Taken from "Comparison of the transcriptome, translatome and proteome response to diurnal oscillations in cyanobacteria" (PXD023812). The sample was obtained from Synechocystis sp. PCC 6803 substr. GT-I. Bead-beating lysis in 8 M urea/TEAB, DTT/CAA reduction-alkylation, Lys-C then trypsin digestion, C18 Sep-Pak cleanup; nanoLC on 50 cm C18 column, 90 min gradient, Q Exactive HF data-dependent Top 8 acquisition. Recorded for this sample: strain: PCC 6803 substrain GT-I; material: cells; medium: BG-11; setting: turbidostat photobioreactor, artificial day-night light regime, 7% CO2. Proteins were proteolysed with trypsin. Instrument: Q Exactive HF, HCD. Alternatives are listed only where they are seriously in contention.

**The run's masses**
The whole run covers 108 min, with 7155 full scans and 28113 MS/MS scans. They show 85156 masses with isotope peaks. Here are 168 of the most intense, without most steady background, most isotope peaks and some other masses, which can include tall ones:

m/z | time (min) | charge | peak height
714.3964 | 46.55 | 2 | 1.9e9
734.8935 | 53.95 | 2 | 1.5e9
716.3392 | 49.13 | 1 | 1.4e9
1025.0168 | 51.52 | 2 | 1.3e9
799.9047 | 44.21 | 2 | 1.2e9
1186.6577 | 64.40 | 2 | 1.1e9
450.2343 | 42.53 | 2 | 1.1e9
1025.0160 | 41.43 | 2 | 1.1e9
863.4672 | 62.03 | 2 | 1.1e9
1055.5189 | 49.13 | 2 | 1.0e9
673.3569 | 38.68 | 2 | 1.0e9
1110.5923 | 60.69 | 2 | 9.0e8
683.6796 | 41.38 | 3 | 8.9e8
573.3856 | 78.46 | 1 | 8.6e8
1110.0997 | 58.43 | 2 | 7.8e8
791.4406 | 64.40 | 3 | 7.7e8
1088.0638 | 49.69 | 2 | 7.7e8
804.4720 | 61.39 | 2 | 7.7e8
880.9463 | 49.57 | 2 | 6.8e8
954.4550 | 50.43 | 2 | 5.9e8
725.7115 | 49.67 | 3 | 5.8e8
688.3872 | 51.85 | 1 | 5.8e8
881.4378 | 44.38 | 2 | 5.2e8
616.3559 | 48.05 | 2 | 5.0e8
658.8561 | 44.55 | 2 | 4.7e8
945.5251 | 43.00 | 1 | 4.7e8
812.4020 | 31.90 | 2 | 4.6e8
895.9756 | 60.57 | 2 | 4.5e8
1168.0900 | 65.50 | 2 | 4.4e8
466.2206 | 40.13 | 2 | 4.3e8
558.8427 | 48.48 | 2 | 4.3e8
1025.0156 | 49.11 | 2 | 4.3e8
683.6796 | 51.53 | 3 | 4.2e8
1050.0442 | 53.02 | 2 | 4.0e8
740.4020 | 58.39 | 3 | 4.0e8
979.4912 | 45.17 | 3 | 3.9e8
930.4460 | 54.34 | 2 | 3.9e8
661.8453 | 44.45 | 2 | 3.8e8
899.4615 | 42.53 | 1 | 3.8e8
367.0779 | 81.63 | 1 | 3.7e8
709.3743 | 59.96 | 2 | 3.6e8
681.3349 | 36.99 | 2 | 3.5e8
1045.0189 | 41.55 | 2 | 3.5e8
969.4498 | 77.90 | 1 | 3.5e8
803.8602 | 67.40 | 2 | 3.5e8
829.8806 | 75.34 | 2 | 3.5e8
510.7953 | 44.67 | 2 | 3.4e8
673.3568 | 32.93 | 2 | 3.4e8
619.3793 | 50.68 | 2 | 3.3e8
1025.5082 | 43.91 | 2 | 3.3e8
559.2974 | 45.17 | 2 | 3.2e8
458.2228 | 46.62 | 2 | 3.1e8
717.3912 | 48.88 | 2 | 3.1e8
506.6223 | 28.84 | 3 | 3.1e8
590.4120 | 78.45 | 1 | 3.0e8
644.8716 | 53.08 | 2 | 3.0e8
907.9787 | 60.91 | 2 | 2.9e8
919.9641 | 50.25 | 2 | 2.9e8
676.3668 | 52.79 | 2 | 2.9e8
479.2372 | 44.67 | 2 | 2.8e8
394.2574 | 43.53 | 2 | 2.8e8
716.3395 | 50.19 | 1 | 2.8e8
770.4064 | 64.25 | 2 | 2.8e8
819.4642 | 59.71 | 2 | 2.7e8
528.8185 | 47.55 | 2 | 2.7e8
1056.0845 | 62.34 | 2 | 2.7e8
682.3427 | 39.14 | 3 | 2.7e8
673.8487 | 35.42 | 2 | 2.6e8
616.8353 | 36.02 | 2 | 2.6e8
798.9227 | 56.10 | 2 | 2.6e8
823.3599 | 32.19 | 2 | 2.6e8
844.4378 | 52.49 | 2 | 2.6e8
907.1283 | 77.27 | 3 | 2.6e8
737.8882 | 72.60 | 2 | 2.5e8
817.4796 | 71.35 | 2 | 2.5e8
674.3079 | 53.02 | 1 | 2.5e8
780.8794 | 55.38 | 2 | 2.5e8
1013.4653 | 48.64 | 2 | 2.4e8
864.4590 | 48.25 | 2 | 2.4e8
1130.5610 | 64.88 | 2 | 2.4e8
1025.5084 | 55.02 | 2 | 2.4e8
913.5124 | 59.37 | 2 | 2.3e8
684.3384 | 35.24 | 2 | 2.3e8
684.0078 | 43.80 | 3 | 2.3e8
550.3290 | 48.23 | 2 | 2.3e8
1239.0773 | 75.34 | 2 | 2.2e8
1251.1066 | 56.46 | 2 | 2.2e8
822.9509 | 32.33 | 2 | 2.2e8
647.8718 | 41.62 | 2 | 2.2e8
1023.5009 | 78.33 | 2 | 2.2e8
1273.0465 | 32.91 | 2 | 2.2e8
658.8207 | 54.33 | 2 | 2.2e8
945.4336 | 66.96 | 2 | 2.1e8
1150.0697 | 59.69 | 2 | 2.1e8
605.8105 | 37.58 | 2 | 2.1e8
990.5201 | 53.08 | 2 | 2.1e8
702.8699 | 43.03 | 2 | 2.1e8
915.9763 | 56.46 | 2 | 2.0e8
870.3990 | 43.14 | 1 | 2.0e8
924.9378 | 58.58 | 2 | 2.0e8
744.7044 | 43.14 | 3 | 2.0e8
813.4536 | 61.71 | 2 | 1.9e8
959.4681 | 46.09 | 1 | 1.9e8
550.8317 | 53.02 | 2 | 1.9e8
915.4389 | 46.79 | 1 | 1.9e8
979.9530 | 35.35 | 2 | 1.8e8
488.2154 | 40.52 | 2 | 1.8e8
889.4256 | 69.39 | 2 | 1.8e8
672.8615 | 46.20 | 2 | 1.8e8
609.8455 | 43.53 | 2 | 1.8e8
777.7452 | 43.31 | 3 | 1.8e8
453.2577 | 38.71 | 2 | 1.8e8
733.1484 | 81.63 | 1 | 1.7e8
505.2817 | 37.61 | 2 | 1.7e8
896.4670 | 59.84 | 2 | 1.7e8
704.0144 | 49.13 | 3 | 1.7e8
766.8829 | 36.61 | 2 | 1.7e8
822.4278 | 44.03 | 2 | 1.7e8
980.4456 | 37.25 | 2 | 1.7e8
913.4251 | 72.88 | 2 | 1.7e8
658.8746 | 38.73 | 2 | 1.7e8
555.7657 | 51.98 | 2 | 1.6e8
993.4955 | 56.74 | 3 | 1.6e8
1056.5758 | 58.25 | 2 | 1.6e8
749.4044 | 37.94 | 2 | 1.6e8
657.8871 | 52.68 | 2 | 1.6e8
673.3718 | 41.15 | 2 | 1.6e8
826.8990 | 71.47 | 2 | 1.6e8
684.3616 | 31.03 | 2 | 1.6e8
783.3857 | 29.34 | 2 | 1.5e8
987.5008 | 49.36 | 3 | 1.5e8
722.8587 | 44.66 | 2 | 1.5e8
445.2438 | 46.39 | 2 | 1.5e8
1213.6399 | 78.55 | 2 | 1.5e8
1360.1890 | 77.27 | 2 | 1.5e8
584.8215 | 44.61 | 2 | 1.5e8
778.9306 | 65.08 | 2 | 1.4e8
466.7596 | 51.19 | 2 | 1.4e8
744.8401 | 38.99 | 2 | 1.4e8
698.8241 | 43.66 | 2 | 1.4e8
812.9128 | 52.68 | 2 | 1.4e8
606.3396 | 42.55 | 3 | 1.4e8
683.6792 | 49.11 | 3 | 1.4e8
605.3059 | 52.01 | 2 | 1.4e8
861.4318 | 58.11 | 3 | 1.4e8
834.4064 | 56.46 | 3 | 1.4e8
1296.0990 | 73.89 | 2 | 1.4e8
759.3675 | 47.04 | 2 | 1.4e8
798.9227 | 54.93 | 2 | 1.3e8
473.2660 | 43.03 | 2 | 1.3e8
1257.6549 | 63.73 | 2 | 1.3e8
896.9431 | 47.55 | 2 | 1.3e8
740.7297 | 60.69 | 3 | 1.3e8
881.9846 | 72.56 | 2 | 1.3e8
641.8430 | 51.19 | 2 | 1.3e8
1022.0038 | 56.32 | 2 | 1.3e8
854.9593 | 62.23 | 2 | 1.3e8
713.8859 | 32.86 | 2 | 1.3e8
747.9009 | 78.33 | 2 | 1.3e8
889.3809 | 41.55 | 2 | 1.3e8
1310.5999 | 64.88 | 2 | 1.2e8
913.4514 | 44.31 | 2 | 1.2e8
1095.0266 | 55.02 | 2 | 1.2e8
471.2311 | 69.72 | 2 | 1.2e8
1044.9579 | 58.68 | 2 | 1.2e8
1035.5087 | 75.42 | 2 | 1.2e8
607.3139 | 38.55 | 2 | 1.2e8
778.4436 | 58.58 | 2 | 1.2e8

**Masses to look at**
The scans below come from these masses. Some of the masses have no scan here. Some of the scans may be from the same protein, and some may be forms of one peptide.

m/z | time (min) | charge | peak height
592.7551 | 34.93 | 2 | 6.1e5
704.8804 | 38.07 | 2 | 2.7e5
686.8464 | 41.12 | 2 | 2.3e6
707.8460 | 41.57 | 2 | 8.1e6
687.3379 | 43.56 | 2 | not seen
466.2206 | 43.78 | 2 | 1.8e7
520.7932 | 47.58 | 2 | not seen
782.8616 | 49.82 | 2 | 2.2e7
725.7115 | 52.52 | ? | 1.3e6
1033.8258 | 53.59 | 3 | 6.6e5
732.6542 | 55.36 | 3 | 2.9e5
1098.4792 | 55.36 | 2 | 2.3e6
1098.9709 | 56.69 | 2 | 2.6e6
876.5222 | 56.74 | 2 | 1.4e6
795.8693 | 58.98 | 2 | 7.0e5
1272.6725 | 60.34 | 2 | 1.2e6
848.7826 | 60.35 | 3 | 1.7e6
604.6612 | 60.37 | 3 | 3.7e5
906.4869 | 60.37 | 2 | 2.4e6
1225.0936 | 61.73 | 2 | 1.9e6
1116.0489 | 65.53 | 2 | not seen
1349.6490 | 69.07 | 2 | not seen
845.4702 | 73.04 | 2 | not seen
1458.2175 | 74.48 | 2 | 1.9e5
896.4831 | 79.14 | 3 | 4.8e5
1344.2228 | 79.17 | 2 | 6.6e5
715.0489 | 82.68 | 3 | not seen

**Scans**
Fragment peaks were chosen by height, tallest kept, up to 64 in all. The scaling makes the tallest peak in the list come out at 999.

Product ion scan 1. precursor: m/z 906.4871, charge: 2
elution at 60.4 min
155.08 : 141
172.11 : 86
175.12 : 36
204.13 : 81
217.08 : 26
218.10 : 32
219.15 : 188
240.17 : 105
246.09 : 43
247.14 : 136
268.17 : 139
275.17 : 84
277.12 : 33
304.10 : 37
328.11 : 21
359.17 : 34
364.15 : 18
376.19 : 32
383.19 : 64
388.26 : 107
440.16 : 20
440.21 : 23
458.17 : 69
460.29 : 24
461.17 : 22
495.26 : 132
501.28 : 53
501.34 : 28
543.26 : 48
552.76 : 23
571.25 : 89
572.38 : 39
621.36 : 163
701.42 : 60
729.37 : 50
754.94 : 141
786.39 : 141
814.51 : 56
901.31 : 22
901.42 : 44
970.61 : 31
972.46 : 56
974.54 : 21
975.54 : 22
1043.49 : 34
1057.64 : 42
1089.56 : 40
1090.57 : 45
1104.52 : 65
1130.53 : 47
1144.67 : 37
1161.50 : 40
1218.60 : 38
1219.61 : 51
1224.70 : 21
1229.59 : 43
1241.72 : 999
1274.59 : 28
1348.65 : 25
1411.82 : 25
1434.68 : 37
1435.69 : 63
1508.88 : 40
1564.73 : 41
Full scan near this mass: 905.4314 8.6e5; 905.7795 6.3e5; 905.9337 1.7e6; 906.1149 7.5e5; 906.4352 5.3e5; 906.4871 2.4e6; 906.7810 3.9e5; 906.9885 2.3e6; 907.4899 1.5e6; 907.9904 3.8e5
Assignment: N(deam)GMPGIPSSGVLQIATIR
Assignment confidence: very high, 98%
Other candidates: n/a
Assignments: {"y1 +R": 175.12, "y4 +ATI": 460.29, "y6 +QI": 701.42, "y7 +L": 814.51, "y9 +GV": 970.61, "y10 +S": 1057.64, "y11 +S": 1144.67, "y12 +P": 1241.72, "y12++": 621.36, "y14 +GI": 1411.82, "y15 +P": 1508.88, "y15++": 754.94, "b3 +N(deam)GM": 304.10, "b5 +PG": 458.17, "b6 +I": 571.25, "y12-NH3": 1224.70, "b5-H2O": 440.16, "a6": 543.26, "internal PG": 155.08, "internal PGI": 268.17}

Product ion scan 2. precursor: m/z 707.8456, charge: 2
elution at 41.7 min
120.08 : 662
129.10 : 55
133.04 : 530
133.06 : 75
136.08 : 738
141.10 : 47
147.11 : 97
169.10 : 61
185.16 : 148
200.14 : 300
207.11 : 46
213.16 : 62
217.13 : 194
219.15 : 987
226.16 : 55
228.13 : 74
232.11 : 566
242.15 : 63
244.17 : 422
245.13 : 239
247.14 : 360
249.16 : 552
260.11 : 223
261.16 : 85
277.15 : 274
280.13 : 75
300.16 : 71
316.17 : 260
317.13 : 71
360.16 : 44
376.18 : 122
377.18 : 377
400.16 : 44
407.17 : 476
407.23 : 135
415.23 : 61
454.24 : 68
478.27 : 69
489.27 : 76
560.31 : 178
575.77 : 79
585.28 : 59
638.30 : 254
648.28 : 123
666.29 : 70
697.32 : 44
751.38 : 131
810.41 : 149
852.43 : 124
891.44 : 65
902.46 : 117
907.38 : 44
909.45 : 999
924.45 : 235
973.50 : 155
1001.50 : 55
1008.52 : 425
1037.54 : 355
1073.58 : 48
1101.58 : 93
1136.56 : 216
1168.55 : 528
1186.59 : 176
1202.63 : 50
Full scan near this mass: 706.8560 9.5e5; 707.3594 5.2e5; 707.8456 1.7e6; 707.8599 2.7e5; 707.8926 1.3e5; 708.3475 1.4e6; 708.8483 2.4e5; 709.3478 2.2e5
Assignment: FVC(cam)VGTIC(cam)AYPK
Assignment confidence: very high, 99%
Other candidates: n/a
Assignments: {"y1 +K": 147.11, "y2 +P": 244.17, "y3 +Y": 407.23, "y4 +A": 478.27, "y5 +C(cam)": 638.30, "y6 +I": 751.38, "y7 +T": 852.43, "y8 +G": 909.45, "y9 +V": 1008.52, "y10 +C(cam)": 1168.55, "b2 +FV": 247.14, "b3 +C(cam)": 407.17, "y1-H2O": 129.10, "y2-H2O": 226.16, "y8-H2O": 891.44, "y10-H2O++": 575.77, "a2": 219.15, "internal VC(cam)-CO": 232.11, "internal VC(cam)": 260.11, "internal C(cam)VG": 317.13, "imm(F)": 120.08, "imm(C(cam))": 133.04, "imm(Y)": 136.08}

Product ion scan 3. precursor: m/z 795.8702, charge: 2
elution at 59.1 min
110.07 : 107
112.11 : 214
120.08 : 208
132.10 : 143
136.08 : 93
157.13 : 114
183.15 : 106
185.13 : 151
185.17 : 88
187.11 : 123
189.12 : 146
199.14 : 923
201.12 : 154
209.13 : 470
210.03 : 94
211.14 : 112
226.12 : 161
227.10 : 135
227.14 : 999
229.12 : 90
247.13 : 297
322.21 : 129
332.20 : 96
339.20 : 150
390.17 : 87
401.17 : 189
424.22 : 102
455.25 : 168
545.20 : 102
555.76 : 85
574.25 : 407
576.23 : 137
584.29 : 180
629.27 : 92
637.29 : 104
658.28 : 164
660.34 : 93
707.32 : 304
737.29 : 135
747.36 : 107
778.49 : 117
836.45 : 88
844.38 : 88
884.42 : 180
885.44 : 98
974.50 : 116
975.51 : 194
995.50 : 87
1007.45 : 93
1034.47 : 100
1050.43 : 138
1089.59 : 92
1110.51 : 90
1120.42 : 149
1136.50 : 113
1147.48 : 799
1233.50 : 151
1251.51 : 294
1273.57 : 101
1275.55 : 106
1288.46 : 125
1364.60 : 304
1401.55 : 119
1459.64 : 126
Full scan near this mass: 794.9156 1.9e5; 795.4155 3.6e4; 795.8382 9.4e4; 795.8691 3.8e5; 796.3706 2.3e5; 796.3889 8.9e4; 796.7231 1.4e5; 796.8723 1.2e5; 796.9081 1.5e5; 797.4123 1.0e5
Assignment: (+26)-ISLDEYHPEYADL
Assignment confidence: high, 85%
Other candidates: n/a
Assignments: {"y1 +L": 132.10, "y2 +D": 247.13, "y6": 707.32, "y7 +H": 844.38, "y8 +Y": 1007.45, "y10 +DE": 1251.51, "y11 +L": 1364.60, "b2 +(+26)-IS": 227.14, "b4 +LD": 455.25, "b5 +E": 584.29, "b6 +Y": 747.36, "b7 +H": 884.42, "b9 +PE": 1110.51, "b9++": 555.76, "b10 +Y": 1273.57, "b10++": 637.29, "b12 +AD": 1459.64, "y2-H2O": 229.12, "y10-H2O": 1233.50, "b2-H2O": 209.13, "b3-H2O": 322.21, "a1": 112.11, "a2": 199.14, "internal SL": 201.12, "internal PE": 227.10, "internal PEY": 390.17, "internal DEYH": 545.20, "internal PEYAD": 576.23, "imm(H)": 110.07, "imm(Y)": 136.08}

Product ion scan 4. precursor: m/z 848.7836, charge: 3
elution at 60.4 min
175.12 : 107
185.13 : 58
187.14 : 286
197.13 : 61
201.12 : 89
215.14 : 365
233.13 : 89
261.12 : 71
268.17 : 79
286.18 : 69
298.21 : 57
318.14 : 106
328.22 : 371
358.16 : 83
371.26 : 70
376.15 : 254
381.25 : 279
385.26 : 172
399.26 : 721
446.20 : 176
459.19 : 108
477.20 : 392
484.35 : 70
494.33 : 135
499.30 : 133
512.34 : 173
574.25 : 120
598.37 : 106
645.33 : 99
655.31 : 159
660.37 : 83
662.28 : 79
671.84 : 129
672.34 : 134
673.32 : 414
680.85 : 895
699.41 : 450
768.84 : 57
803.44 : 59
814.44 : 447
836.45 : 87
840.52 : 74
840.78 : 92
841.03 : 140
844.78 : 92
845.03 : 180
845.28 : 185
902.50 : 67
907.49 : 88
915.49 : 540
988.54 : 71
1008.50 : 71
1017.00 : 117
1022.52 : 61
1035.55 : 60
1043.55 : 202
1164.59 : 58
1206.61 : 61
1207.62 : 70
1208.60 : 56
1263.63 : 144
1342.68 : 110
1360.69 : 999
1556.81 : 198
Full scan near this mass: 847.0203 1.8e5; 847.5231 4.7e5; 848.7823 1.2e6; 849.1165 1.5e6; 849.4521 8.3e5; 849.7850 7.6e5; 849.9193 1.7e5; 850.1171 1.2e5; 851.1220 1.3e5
Assignment: TILAIPYDTPVPGYQTN(deam)TVNPLR
Assignment confidence: very high, 99%
Other candidates: n/a
Assignments: {"y1 +R": 175.12, "y3 +PL": 385.26, "y4 +N": 499.30, "y5 +V": 598.37, "y6 +T": 699.41, "y7 +N(deam)": 814.44, "y8 +T": 915.49, "y9 +Q": 1043.55, "y10 +Y": 1206.61, "y11 +G": 1263.63, "y12 +P": 1360.69, "y12++": 680.85, "y14 +PV": 1556.81, "y18++": 1017.00, "b2 +TI": 215.14, "b3 +L": 328.22, "b4 +A": 399.26, "b5 +I": 512.34, "b9": 988.54, "y12-H2O": 1342.68, "y12-H2O++": 671.84, "b2-H2O": 197.13, "b4-H2O": 381.25, "b5-H2O": 494.33, "a2": 187.14, "a4": 371.26, "a5": 484.35, "internal LA": 185.13, "internal TV": 201.12, "internal PY-CO": 233.13, "internal PY": 261.12, "internal ILA": 298.21, "internal PGY": 318.14, "internal PYD": 376.15, "internal PGYQ": 446.20, "internal PYDT": 477.20, "internal PYDTP": 574.25, "internal PGYQTN(deam)": 662.28, "internal PYDTPV": 673.32, "y12-H2O++ isotope": 672.34, "y10 isotope": 1207.62}

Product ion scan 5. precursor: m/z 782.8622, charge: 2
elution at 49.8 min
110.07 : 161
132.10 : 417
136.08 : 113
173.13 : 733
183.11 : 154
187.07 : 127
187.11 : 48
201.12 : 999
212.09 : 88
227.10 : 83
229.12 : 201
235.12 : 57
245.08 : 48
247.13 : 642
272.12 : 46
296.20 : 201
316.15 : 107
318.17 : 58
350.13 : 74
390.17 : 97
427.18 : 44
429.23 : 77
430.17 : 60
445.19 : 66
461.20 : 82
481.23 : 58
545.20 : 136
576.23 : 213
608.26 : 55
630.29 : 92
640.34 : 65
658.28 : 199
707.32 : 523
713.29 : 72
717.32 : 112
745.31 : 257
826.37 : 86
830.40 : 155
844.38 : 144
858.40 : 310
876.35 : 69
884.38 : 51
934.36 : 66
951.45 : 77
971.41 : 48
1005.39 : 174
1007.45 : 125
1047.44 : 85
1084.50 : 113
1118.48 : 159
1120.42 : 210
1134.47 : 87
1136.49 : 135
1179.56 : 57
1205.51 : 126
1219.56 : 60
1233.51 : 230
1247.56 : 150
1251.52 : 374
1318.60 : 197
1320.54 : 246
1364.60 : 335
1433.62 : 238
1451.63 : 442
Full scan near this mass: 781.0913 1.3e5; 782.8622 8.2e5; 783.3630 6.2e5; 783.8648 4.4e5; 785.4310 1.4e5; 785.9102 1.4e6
Relative to scan 3, this peptide measures about 26.02 Da lighter. Recurring here: scan 3's y1, y2, y6, y7, y8, y10 and y11. Shifted by that mass: scan 3's b2 to 201.12, b4 to 429.23, b7 to 858.40, b9 to 1084.50, b10 to 1247.56.
Assignment: ISLDEYHPEYADL
Assignment confidence: very high, 99%
Other candidates: n/a
Assignments: {"y1 +L": 132.10, "y2 +D": 247.13, "y3 +A": 318.17, "y4 +Y": 481.23, "y6 +PE": 707.32, "y7 +H": 844.38, "y8 +Y": 1007.45, "y9 +E": 1136.49, "y10 +D": 1251.52, "y11 +L": 1364.60, "y12 +S": 1451.63, "b2 +IS": 201.12, "b4 +LD": 429.23, "b7 +EYH": 858.40, "b9 +PE": 1084.50, "b10 +Y": 1247.56, "b11 +A": 1318.60, "b12 +D": 1433.62, "b12++": 717.32, "y2-H2O": 229.12, "y7-H2O": 826.37, "y9-H2O": 1118.48, "y10-H2O": 1233.51, "b2-H2O": 183.11, "b3-H2O": 296.20, "a2": 173.13, "a7": 830.40, "a10": 1219.56, "internal AD": 187.07, "internal PE": 227.10, "internal HP": 235.12, "internal DE": 245.08, "internal SLD": 316.15, "internal YAD": 350.13, "internal PEY": 390.17, "internal EYH": 430.17, "internal SLDE": 445.19, "internal PEYA": 461.20, "internal DEYH": 545.20, "internal PEYAD": 576.23, "imm(H)": 110.07, "imm(Y)": 136.08}

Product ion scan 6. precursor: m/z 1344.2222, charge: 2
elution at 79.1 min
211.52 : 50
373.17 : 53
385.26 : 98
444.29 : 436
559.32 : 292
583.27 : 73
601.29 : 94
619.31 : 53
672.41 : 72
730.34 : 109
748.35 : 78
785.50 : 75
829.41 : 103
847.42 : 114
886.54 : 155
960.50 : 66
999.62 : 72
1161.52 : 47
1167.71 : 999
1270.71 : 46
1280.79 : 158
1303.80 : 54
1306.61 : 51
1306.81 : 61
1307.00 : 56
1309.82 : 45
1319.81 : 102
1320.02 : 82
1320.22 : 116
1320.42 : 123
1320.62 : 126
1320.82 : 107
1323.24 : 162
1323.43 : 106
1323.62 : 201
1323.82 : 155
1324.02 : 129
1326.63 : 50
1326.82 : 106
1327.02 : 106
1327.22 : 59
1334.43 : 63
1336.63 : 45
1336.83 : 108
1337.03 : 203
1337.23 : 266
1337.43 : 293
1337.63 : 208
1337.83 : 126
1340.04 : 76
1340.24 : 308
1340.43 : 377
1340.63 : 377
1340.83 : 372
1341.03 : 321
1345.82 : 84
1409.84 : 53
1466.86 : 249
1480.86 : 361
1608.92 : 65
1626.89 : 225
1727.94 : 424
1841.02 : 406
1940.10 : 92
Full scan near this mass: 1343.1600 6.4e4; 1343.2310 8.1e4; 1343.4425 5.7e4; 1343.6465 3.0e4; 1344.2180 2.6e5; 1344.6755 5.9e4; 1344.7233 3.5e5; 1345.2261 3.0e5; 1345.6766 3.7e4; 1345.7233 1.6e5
Assignment: EVSLGDFVLTC(cam)GEIPALTLIN(deam)GVIR
Assignment confidence: very high, 99%
Other candidates: n/a
Assignments: {"y4": 444.29, "y5 +N(deam)": 559.32, "y6 +I": 672.41, "y7 +L": 785.50, "y8 +T": 886.54, "y9 +L": 999.62, "y11 +PA": 1167.71, "y12 +I": 1280.79, "y13 +E": 1409.84, "y14 +G": 1466.86, "y15 +C(cam)": 1626.89, "y16 +T": 1727.94, "y17 +L": 1841.02, "y18 +V": 1940.10, "b7": 748.35, "b8 +V": 847.42, "b9 +L": 960.50, "b6-H2O": 583.27, "b7-H2O": 730.34, "b8-H2O": 829.41, "internal SLGD": 373.17}

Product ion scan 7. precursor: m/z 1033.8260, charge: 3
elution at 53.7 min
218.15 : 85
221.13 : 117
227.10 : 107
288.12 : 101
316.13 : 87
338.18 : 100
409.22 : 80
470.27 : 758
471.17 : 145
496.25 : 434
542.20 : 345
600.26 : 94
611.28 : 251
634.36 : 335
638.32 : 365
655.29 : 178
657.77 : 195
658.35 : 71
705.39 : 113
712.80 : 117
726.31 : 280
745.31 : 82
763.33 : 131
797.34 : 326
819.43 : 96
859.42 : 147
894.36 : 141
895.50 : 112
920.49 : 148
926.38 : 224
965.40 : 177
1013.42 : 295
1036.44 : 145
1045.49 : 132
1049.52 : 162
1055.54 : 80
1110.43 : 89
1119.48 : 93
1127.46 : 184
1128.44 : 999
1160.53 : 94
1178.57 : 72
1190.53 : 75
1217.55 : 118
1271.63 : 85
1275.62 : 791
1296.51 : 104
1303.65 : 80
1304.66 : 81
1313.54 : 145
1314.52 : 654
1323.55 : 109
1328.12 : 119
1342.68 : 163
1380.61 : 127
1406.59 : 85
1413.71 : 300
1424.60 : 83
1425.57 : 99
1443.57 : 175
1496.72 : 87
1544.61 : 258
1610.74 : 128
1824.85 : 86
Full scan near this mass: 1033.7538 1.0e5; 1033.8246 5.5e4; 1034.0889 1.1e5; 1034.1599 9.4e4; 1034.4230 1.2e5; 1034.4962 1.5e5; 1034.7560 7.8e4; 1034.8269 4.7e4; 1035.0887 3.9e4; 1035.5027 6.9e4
Assignment: FTPVPFKEEDLWN(deam)GYPEETNAPYGVAK
Assignment confidence: high, 85%
Other candidates: n/a
Assignments: {"y2 +AK": 218.15, "y6": 634.36, "y7 +A": 705.39, "y8 +N": 819.43, "y9 +T": 920.49, "y10 +E": 1049.52, "y11 +E": 1178.57, "y12 +P": 1275.62, "y12++": 638.32, "y15 +N(deam)GY": 1610.74, "y23++": 1328.12, "b11": 1303.65, "b15": 1824.85, "a2": 221.13, "b11 isotope": 1304.66}

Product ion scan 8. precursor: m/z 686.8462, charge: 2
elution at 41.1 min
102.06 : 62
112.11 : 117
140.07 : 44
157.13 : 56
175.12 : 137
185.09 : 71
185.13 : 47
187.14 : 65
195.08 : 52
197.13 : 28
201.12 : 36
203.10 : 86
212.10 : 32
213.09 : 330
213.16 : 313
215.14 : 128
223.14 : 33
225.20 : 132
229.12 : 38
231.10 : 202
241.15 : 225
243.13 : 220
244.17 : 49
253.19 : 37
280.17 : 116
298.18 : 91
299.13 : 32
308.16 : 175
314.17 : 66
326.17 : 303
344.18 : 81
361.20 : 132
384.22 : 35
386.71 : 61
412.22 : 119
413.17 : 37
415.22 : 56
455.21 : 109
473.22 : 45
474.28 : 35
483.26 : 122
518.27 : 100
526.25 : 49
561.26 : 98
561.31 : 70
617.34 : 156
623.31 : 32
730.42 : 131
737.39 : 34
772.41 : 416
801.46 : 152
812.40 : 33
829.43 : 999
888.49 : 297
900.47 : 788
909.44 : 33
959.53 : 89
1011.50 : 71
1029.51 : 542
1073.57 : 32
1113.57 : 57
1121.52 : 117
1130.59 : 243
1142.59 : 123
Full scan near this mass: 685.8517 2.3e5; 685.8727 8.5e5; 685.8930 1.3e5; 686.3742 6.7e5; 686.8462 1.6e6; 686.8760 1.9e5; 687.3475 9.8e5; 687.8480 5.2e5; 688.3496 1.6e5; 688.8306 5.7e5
Assignment: ETIEAGPNSIWR
Assignment confidence: very high, 99%
Other candidates: n/a
Assignments: {"y1 +R": 175.12, "y2 +W": 361.20, "y3 +I": 474.28, "y4 +S": 561.31, "y6 +PN": 772.41, "y6++": 386.71, "y7 +G": 829.43, "y7++": 415.22, "y8 +A": 900.47, "y9 +E": 1029.51, "y10 +I": 1142.59, "b2 +ET": 231.10, "b3 +I": 344.18, "b4 +E": 473.22, "y7-NH3": 812.40, "y9-H2O": 1011.50, "b2-H2O": 213.09, "b3-H2O": 326.17, "b4-H2O": 455.21, "b5-H2O": 526.25, "a1": 102.06, "a2": 203.10, "internal TI-CO": 187.14, "internal TI-H2O": 197.13, "internal SI": 201.12, "internal PN": 212.10, "internal TI": 215.14, "internal IE": 243.13, "internal PNS": 299.13, "internal IEA": 314.17, "internal PNSI": 412.22}

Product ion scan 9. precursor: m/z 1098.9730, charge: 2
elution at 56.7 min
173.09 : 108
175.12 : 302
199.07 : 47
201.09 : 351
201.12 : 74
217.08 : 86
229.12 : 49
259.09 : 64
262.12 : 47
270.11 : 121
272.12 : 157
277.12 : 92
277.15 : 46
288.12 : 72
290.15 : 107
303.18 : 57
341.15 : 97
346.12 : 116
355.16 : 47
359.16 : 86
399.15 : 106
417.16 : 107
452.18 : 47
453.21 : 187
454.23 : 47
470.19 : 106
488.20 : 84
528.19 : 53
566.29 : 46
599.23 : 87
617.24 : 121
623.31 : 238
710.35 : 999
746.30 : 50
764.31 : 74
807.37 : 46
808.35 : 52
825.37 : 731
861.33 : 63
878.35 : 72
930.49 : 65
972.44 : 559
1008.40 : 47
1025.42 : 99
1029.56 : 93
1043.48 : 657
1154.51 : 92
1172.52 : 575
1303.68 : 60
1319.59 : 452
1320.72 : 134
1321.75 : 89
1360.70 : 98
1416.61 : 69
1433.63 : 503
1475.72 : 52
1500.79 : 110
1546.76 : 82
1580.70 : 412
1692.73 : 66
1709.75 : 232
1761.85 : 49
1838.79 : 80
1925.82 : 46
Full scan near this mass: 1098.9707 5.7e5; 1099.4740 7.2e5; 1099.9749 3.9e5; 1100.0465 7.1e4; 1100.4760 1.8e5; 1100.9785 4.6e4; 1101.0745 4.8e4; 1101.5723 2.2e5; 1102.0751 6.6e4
Assignment: AEASEEFNFEAFN(deam)SGLYDR
Assignment confidence: very high, 99%
Other candidates: n/a
Assignments: {"y1 +R": 175.12, "y2 +D": 290.15, "y3 +Y": 453.21, "y4 +L": 566.29, "y5 +G": 623.31, "y6 +S": 710.35, "y7 +N(deam)": 825.37, "y8 +F": 972.44, "y9 +A": 1043.48, "y10 +E": 1172.52, "y11 +F": 1319.59, "y12 +N": 1433.63, "y13 +F": 1580.70, "y14 +E": 1709.75, "y15 +E": 1838.79, "y16 +S": 1925.82, "b2 +AE": 201.09, "b3 +A": 272.12, "b4 +S": 359.16, "b5 +E": 488.20, "b6 +E": 617.24, "b7 +F": 764.31, "b8 +N": 878.35, "b9 +F": 1025.42, "y7-H2O": 807.37, "y7-NH3": 808.35, "y10-H2O": 1154.51, "y12-NH3": 1416.61, "b4-H2O": 341.15, "b5-H2O": 470.19, "b6-H2O": 599.23, "b7-H2O": 746.30, "b8-NH3": 861.33, "b9-NH3": 1008.40, "a2": 173.09, "internal SE-H2O": 199.07, "internal SE": 217.08, "internal EE": 259.09, "internal FN": 262.12, "internal EAS-H2O": 270.11, "internal EF": 277.12, "internal LY": 277.15, "internal EAS": 288.12, "internal SEE": 346.12, "internal EASE": 417.16}

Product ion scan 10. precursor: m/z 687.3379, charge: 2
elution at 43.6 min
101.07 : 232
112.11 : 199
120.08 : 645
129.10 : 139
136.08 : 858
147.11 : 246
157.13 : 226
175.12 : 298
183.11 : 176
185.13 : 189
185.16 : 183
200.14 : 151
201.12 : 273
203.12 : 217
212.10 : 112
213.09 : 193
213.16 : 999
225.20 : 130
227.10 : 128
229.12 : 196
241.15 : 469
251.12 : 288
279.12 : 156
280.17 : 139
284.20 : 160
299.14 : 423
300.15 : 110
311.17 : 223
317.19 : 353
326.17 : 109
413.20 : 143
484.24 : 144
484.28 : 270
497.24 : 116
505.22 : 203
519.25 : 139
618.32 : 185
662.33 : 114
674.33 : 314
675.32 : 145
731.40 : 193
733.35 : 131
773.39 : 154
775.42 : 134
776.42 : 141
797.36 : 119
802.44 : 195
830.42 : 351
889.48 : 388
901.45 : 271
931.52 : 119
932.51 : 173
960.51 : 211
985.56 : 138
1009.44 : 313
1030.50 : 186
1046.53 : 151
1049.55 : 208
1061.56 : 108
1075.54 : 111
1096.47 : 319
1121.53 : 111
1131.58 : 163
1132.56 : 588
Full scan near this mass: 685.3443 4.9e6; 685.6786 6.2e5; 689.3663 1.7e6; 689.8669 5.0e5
Compared with scan 8, the neutral mass is about 0.98 Da heavier. Shared peaks include scan 8's y1. Shifted by that mass: scan 8's y6 to 773.39, y7 to 830.42, y8 to 901.45, y9 to 1030.50.
Assignment: ETIEAGPN(deam)SIWR
Assignment confidence: moderate, 80%
Other candidates: n/a
Assignments: {"y1 +R": 175.12, "y6": 773.39, "y7 +G": 830.42, "y8 +A": 901.45, "y9 +E": 1030.50, "b2-H2O": 213.09, "b3-H2O": 326.17}

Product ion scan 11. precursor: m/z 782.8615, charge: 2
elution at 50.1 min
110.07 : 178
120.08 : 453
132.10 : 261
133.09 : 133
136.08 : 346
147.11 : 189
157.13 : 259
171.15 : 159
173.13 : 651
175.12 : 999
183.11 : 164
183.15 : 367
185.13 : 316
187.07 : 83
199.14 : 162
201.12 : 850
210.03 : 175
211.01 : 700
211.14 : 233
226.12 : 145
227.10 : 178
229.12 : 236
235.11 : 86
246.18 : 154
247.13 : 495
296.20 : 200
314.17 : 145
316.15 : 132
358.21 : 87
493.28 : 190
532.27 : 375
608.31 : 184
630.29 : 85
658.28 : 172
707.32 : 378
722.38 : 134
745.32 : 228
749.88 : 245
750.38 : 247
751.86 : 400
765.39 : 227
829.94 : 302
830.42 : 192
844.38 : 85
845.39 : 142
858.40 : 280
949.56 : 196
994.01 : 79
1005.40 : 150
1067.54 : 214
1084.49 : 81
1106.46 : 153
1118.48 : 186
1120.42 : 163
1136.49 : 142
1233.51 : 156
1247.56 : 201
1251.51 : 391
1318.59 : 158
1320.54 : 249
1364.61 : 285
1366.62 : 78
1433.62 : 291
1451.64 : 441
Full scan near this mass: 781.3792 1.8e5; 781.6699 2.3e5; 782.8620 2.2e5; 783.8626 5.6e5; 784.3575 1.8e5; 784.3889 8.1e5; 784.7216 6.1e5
Same precursor as scan 5 and at about the same time. The peaks in common include scan 5's y1, y2, y6, y7, y9, y10, y11 and y12.
Assignment: ISLDEYHPEYADL
Assignment confidence: very high, 99%
Other candidates: n/a
Assignments: {"y1 +L": 132.10, "y2 +D": 247.13, "y6": 707.32, "y7 +H": 844.38, "y9 +EY": 1136.49, "y10 +D": 1251.51, "y11 +L": 1364.61, "y12 +S": 1451.64, "b2 +IS": 201.12, "b7": 858.40, "b9 +PE": 1084.49, "b10 +Y": 1247.56, "b11 +A": 1318.59, "b12 +D": 1433.62, "y2-H2O": 229.12, "y9-H2O": 1118.48, "y10-H2O": 1233.51, "b2-H2O": 183.11, "b3-H2O": 296.20, "a2": 173.13, "internal AD": 187.07, "internal PE": 227.10, "internal YA": 235.11, "internal SLD": 316.15, "imm(H)": 110.07, "imm(Y)": 136.08}

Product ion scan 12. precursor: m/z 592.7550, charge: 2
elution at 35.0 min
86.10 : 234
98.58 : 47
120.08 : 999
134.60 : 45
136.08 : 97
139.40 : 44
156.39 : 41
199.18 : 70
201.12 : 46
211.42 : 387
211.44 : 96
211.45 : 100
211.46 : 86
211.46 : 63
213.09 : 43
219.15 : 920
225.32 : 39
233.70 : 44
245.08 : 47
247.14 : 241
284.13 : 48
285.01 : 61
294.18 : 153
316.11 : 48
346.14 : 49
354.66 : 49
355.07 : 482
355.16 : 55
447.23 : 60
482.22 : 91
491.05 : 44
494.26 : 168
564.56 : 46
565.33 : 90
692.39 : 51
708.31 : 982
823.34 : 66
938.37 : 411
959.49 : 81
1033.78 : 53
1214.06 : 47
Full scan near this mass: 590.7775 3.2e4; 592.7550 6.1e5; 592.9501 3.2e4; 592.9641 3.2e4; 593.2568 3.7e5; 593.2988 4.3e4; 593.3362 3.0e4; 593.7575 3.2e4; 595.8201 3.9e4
Assignment: FVDDPEFC(cam)R
Assignment confidence: very high, 99%
Other candidates: n/a
Assignments: {"y3 +FC(cam)R": 482.22, "y5 +PE": 708.31, "y5++": 354.66, "y6 +D": 823.34, "y7 +D": 938.37, "b2 +FV": 247.14, "a2": 219.15, "internal DP": 213.09, "imm(F)": 120.08}

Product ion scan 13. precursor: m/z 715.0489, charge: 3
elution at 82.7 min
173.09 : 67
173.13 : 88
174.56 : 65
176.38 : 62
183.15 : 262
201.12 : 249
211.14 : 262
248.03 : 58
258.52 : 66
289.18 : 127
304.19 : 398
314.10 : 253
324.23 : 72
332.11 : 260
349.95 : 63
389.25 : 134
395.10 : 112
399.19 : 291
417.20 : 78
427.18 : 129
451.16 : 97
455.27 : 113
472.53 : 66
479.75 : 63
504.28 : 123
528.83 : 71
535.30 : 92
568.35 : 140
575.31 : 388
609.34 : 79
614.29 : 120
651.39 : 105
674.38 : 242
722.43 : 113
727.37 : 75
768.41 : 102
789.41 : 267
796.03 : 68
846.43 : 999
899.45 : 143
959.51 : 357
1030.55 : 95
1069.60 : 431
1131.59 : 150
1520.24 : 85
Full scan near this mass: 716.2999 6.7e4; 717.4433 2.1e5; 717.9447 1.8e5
Assignment: ESDIPIIMLTALGDVADRIT
Assignment confidence: very high, 99%
Other candidates: n/a
Assignments: {"y3 +RIT": 389.25, "y4 +D": 504.28, "y5 +A": 575.31, "y6 +V": 674.38, "y7 +D": 789.41, "y8 +G": 846.43, "y9 +L": 959.51, "y10 +A": 1030.55, "y11 +T": 1131.59, "b3 +ESD": 332.11, "b7": 768.41, "b8 +M": 899.45, "b3-H2O": 314.10, "b4-H2O": 427.18, "internal TA": 173.09, "internal IP-CO": 183.15, "internal IP": 211.14, "internal IPI": 324.23, "internal PIIM": 455.27, "internal PIIML": 568.35}

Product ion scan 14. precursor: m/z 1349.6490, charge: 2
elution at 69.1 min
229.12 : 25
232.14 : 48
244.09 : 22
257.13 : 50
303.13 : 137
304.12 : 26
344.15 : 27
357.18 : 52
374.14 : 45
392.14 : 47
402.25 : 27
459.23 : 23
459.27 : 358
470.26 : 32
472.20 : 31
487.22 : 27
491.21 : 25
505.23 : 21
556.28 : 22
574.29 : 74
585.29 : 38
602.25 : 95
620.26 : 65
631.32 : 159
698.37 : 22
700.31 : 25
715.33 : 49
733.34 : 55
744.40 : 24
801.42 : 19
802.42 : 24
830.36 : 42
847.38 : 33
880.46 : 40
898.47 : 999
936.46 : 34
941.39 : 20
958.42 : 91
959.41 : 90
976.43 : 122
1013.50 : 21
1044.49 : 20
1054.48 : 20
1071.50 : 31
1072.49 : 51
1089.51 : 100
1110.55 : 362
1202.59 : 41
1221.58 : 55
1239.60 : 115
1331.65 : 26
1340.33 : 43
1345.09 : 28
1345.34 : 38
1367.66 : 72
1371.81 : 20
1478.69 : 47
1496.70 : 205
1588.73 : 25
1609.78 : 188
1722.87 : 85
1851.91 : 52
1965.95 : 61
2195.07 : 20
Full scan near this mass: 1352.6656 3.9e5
Assignment: EFDLDLNEIIEQEPDPGLGN(deam)GGLGR
Assignment confidence: very high, 99%
Other candidates: n/a
Assignments: {"y2 +GR": 232.14, "y4 +GL": 402.25, "y5 +G": 459.27, "y6 +N(deam)": 574.29, "y7 +G": 631.32, "y8 +L": 744.40, "y9 +G": 801.42, "y10 +P": 898.47, "y11 +D": 1013.50, "y12 +P": 1110.55, "y13 +E": 1239.60, "y14 +Q": 1367.66, "y15 +E": 1496.70, "y16 +I": 1609.78, "y17 +I": 1722.87, "y18 +E": 1851.91, "y19 +N": 1965.95, "b3 +EFD": 392.14, "b4 +L": 505.23, "b5 +D": 620.26, "b6 +L": 733.34, "b7 +N": 847.38, "b8 +E": 976.43, "b9 +I": 1089.51, "b10 +I": 1202.59, "b11 +E": 1331.65, "b13 +QE": 1588.73, "y13-H2O": 1221.58, "y15-H2O": 1478.69, "b3-H2O": 374.14, "b4-H2O": 487.22, "b5-H2O": 602.25, "b6-H2O": 715.33, "b7-NH3": 830.36, "b8-H2O": 958.42, "b8-NH3": 959.41, "b9-H2O": 1071.50, "b9-NH3": 1072.49, "internal DL": 229.12, "internal NE": 244.09, "internal DLD": 344.15, "internal LNE": 357.18, "internal LNEI": 470.26, "internal DLNE": 472.20, "internal FDLD": 491.21}

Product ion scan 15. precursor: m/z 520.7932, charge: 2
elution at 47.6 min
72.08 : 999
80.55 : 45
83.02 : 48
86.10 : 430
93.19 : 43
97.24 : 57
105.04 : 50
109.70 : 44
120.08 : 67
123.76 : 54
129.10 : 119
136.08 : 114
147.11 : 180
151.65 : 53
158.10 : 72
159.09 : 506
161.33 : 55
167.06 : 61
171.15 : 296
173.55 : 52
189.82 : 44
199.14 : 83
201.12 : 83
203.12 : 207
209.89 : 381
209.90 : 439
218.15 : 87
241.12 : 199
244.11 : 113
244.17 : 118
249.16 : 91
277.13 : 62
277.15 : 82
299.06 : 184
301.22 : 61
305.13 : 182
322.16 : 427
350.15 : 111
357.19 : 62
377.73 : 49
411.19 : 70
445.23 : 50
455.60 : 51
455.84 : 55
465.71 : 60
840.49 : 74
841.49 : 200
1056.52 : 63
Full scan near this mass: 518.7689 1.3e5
Assignment: none found

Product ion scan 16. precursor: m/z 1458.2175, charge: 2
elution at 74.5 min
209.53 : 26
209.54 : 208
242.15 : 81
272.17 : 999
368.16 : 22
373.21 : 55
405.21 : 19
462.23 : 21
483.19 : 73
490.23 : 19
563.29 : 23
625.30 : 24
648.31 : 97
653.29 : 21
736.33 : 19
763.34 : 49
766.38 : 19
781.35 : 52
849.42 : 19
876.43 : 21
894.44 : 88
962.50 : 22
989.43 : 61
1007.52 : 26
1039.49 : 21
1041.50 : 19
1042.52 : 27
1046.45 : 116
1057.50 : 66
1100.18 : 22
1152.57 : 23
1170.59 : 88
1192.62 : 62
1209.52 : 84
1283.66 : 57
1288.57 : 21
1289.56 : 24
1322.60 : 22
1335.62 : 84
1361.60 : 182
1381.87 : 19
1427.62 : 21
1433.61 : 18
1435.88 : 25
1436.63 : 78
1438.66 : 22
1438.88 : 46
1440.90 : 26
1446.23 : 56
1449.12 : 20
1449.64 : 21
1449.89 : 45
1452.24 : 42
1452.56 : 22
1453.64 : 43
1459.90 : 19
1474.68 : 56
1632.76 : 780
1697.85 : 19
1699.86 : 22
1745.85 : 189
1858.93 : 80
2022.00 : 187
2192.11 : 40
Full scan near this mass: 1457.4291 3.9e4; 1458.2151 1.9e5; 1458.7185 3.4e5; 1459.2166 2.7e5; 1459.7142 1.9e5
Assignment: LQYGFN(deam)GIYLLPVNLYGPEDNFDPR
Assignment confidence: high, 95%
Other candidates: n/a
Assignments: {"y2 +PR": 272.17, "y5 +NFD": 648.31, "y6 +D": 763.34, "y8 +PE": 989.43, "y9 +G": 1046.45, "y10 +Y": 1209.52, "y11 +L": 1322.60, "y12 +N": 1436.63, "y14 +PV": 1632.76, "y15 +L": 1745.85, "y16 +L": 1858.93, "y17 +Y": 2022.00, "y19 +GI": 2192.11, "b2 +LQ": 242.15, "b3 +Y": 405.21, "b4 +G": 462.23, "b7 +FN(deam)G": 781.35, "b8 +I": 894.44, "b9 +Y": 1057.50, "b10 +L": 1170.59, "b11 +L": 1283.66, "b8-H2O": 876.43, "b9-H2O": 1039.49, "b10-H2O": 1152.57, "internal YGF": 368.16, "internal YGFN(deam)": 483.19}

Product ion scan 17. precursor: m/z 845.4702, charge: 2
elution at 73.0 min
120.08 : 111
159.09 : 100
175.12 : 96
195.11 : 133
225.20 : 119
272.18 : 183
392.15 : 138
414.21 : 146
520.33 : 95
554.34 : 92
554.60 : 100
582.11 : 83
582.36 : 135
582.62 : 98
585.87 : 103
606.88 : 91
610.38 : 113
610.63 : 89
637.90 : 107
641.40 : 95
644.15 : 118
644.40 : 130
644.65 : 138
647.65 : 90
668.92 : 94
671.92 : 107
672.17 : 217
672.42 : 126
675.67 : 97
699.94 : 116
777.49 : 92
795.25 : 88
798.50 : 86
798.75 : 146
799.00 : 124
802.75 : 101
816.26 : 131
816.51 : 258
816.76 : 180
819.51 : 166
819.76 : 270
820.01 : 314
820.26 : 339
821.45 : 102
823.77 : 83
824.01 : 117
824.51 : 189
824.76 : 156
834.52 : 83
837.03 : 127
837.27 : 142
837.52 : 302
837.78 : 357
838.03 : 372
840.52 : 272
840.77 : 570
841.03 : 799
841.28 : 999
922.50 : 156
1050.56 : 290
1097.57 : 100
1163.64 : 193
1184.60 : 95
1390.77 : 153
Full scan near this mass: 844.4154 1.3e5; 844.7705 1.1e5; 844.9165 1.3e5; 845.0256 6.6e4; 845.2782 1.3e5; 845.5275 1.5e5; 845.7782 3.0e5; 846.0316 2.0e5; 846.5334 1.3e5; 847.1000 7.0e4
Assignment: WLNLLQTYLEQLR
Assignment confidence: high, 90%
Other candidates: n/a
Assignments: {"y1 +R": 175.12, "y6": 821.45, "y7 +T": 922.50, "y8 +Q": 1050.56, "y9 +L": 1163.64, "y11 +NL": 1390.77, "b3 +WLN": 414.21, "a2": 272.18, "imm(W)": 159.09}

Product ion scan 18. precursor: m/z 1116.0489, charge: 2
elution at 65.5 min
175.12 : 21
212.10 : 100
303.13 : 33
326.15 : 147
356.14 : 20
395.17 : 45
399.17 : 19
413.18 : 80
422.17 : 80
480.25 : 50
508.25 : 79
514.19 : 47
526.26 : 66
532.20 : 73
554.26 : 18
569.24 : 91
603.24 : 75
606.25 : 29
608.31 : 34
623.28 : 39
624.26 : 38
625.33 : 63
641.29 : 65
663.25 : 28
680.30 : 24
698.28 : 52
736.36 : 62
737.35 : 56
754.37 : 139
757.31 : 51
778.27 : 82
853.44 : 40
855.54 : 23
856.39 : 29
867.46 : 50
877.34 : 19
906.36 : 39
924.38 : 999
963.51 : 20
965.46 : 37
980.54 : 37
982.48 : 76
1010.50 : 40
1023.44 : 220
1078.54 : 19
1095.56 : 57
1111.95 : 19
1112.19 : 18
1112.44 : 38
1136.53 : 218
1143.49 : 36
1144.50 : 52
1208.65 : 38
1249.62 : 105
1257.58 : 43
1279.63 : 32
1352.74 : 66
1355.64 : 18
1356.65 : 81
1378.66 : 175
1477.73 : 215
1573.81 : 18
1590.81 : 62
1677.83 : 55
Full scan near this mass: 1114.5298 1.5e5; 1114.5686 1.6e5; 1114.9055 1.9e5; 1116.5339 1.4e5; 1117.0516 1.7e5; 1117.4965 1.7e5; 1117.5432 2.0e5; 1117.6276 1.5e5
Assignment: LDPNNSIVEILVPEEFC(cam)DK
Assignment confidence: very high, 99%
Other candidates: n/a
Assignments: {"y3 +C(cam)DK": 422.17, "y4 +F": 569.24, "y5 +E": 698.28, "y7 +PE": 924.38, "y8 +V": 1023.44, "y9 +L": 1136.53, "y10 +I": 1249.62, "y11 +E": 1378.66, "y12 +V": 1477.73, "y13 +I": 1590.81, "y14 +S": 1677.83, "b5": 554.26, "b6 +S": 641.29, "b7 +I": 754.37, "b8 +V": 853.44, "b9 +E": 982.48, "b10 +I": 1095.56, "b11 +L": 1208.65, "y7-H2O": 906.36, "b6-H2O": 623.28, "b6-NH3": 624.26, "b7-H2O": 736.36, "b7-NH3": 737.35, "b9-NH3": 965.46, "b10-NH3": 1078.54, "a5": 526.26, "internal PN": 212.10, "internal PNN": 326.15, "internal PEE": 356.14, "internal PNNS": 413.18, "internal PNNSIV": 625.33, "internal PEEFC(cam)": 663.25, "internal PEEFC(cam)D": 778.27}

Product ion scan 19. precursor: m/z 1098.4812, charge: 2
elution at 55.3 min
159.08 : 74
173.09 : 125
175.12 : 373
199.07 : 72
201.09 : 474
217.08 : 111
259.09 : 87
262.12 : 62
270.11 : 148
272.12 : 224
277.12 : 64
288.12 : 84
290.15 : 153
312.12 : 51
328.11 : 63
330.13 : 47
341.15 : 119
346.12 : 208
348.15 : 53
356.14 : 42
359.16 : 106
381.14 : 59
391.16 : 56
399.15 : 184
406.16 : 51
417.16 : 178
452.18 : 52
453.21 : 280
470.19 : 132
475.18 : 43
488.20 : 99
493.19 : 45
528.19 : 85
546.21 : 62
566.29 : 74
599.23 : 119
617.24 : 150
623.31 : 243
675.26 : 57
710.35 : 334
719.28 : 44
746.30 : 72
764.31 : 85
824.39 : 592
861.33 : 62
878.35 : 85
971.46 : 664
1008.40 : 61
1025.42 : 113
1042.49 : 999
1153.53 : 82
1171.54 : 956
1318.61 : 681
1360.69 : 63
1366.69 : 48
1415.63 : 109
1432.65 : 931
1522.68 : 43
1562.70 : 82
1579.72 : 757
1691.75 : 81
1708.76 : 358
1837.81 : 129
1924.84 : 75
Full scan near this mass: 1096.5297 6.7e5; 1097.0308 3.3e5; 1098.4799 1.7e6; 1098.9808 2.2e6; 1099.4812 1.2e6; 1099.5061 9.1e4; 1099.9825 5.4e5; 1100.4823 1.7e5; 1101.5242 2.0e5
Relative to scan 9, this peptide measures about 0.98 Da lighter. Recurring here: scan 9's b8, b9, y1, y2, y3, y4, y5 and y6. Moved by the same mass: scan 9's y7 to 824.39, y8 to 971.46, y9 to 1042.49, y10 to 1171.54, y11 to 1318.61.
Assignment: AEASEEFNFEAFNSGLYDR
Assignment confidence: very high, 99%
Other candidates: n/a
Assignments: {"y1 +R": 175.12, "y2 +D": 290.15, "y3 +Y": 453.21, "y4 +L": 566.29, "y5 +G": 623.31, "y6 +S": 710.35, "y7 +N": 824.39, "y8 +F": 971.46, "y9 +A": 1042.49, "y10 +E": 1171.54, "y11 +F": 1318.61, "y12 +N": 1432.65, "y13 +F": 1579.72, "y14 +E": 1708.76, "y15 +E": 1837.81, "y16 +S": 1924.84, "b2 +AE": 201.09, "b3 +A": 272.12, "b4 +S": 359.16, "b5 +E": 488.20, "b6 +E": 617.24, "b7 +F": 764.31, "b8 +N": 878.35, "b9 +F": 1025.42, "y10-H2O": 1153.53, "y12-NH3": 1415.63, "y13-NH3": 1562.70, "y14-NH3": 1691.75, "b4-H2O": 341.15, "b5-H2O": 470.19, "b6-H2O": 599.23, "b7-H2O": 746.30, "b8-NH3": 861.33, "b9-NH3": 1008.40, "a2": 173.09, "internal AS": 159.08, "internal SE-H2O": 199.07, "internal SE": 217.08, "internal EE": 259.09, "internal FN": 262.12, "internal EAS-H2O": 270.11, "internal EF": 277.12, "internal EAS": 288.12, "internal SEE-H2O": 328.11, "internal SEE": 346.12, "internal FEA": 348.15, "internal EFN": 391.16, "internal EEF": 406.16, "internal EASE": 417.16, "internal SEEF": 493.19}

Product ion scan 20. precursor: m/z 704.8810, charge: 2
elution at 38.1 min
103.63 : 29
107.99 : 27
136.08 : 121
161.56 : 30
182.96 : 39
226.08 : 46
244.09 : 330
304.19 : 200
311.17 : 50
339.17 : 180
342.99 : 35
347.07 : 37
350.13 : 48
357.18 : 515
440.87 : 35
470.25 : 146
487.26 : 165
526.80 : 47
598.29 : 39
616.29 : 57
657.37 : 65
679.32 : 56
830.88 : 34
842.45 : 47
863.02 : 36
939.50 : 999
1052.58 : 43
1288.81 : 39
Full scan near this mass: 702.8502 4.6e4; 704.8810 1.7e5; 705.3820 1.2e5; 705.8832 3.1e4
Assignment: ENLLPGQGLPQSR
Assignment confidence: very high, 99%
Other candidates: n/a
Assignments: {"y4": 487.26, "y6 +GL": 657.37, "y8 +GQ": 842.45, "y9 +P": 939.50, "y10 +L": 1052.58, "y10++": 526.80, "b2 +EN": 244.09, "b3 +L": 357.18, "b4 +L": 470.25, "b2-H2O": 226.08, "b3-H2O": 339.17}

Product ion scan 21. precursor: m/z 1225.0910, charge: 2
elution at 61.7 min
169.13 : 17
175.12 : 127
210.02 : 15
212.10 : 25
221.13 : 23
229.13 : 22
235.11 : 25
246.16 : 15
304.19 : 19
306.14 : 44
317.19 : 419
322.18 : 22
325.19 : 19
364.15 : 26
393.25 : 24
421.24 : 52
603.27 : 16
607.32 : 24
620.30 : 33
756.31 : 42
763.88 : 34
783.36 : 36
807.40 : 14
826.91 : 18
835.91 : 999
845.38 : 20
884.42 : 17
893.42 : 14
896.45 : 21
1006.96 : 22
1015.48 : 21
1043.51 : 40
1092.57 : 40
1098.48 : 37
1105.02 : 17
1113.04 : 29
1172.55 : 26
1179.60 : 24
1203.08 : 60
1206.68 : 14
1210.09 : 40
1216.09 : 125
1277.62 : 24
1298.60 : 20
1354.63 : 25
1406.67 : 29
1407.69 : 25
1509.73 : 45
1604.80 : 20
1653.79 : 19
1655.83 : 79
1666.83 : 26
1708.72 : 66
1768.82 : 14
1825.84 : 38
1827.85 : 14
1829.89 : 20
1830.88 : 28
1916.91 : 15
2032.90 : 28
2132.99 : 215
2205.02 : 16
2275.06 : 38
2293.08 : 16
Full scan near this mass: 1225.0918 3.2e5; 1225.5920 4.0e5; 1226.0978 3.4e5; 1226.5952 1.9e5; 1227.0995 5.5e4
Assignment: (pyro)-QLPVWGDGSPTREFLYSTDAAR
Assignment confidence: very high, 99%
Other candidates: n/a
Assignments: {"y1 +R": 175.12, "y2 +A": 246.16, "y3 +A": 317.19, "y6 +STD": 620.30, "y7 +Y": 783.36, "y8 +L": 896.45, "y9 +F": 1043.51, "y10 +E": 1172.55, "y13++ +PTR": 763.88, "y14++ +S": 807.40, "y15++ +G": 835.91, "y16++ +D": 893.42, "y20++": 1113.04, "b3 +(pyro)-QLP": 322.18, "b4 +V": 421.24, "b5 +W": 607.32, "b12": 1277.62, "b13 +E": 1406.67, "b15 +FL": 1666.83, "b16 +Y": 1829.89, "b17 +S": 1916.91, "b19 +TD": 2132.99, "b21 +AA": 2275.06, "y2-NH3": 229.13, "y6-NH3": 603.27, "y13-NH3": 1509.73, "y15-NH3": 1653.79, "y15-H2O++": 826.91, "y16-NH3": 1768.82, "y16-H2O++": 884.42, "y17-NH3": 1825.84, "a4": 393.25, "precursor-H2O++": 1216.09, "b16 isotope": 1830.88}

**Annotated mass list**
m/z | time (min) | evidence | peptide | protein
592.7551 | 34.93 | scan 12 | FVDDPEFC(cam)R | glgP
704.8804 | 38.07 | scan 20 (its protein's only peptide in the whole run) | ENLLPGQGLPQSR | Sll7069 protein (Q6ZEC9) (rests on one peptide)
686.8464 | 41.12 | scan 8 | ETIEAGPNSIWR | thrC
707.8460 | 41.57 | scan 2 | FVC(cam)VGTIC(cam)AYPK | fcl
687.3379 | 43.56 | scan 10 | ETIEAGPN(deam)SIWR (uncertain) | thrC, if the peptide is right
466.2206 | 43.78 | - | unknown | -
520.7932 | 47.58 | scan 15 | unknown | -
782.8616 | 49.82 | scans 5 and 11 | ISLDEYHPEYADL | glgP
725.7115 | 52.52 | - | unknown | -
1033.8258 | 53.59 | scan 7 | FTPVPFKEEDLWN(deam)GYPEETNAPYGVAK | fcl
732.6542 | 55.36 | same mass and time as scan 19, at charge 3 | AEASEEFNFEAFNSGLYDR | glgP
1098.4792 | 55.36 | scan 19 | AEASEEFNFEAFNSGLYDR | glgP
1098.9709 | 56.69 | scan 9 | AEASEEFNFEAFN(deam)SGLYDR | glgP
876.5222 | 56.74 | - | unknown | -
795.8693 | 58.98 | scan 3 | (+26)-ISLDEYHPEYADL | glgP
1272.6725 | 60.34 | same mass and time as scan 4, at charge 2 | TILAIPYDTPVPGYQTN(deam)TVNPLR | glgP
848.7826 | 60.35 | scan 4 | TILAIPYDTPVPGYQTN(deam)TVNPLR | glgP
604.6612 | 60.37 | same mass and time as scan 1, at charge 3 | N(deam)GMPGIPSSGVLQIATIR | Probable transcriptional regulator ycf27 (P74314)
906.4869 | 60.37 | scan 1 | N(deam)GMPGIPSSGVLQIATIR | Probable transcriptional regulator ycf27 (P74314)
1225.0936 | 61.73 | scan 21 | (pyro)-QLPVWGDGSPTREFLYSTDAAR | fcl
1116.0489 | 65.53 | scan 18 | LDPNNSIVEILVPEEFC(cam)DK | Sll0493 protein (Q55496)
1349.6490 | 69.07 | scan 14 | EFDLDLNEIIEQEPDPGLGN(deam)GGLGR | glgP
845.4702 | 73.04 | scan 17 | WLNLLQTYLEQLR | xthA
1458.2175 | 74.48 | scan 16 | LQYGFN(deam)GIYLLPVNLYGPEDNFDPR | fcl
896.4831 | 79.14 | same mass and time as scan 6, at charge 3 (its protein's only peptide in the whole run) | EVSLGDFVLTC(cam)GEIPALTLIN(deam)GVIR | trmD (rests on one peptide)
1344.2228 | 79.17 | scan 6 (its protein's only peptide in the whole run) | EVSLGDFVLTC(cam)GEIPALTLIN(deam)GVIR | trmD (rests on one peptide)
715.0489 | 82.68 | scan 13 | ESDIPIIMLTALGDVADRIT | Probable transcriptional regulator ycf27 (P74314)

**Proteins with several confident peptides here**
- Scans 1 and 13: 2 peptides of Probable transcriptional regulator ycf27 (slr0947, P74314). These scans cover residues 65-84 and 117-134 of its 234 residues.
- Scans 2, 7, 16 and 21: 4 peptides of GDP-L-fucose synthase (fcl, P72585). These scans cover residues 105-143, 155-179 and 201-222 of its 312 residues.
- Scans 3, 4, 5, 9, 11, 12, 14 and 19: 5 peptides of Alpha-1,4 glucan phosphorylase (glgP, P73546). These scans cover residues 128-152, 239-261, 265-283, 535-543 and 843-855 of its 855 residues.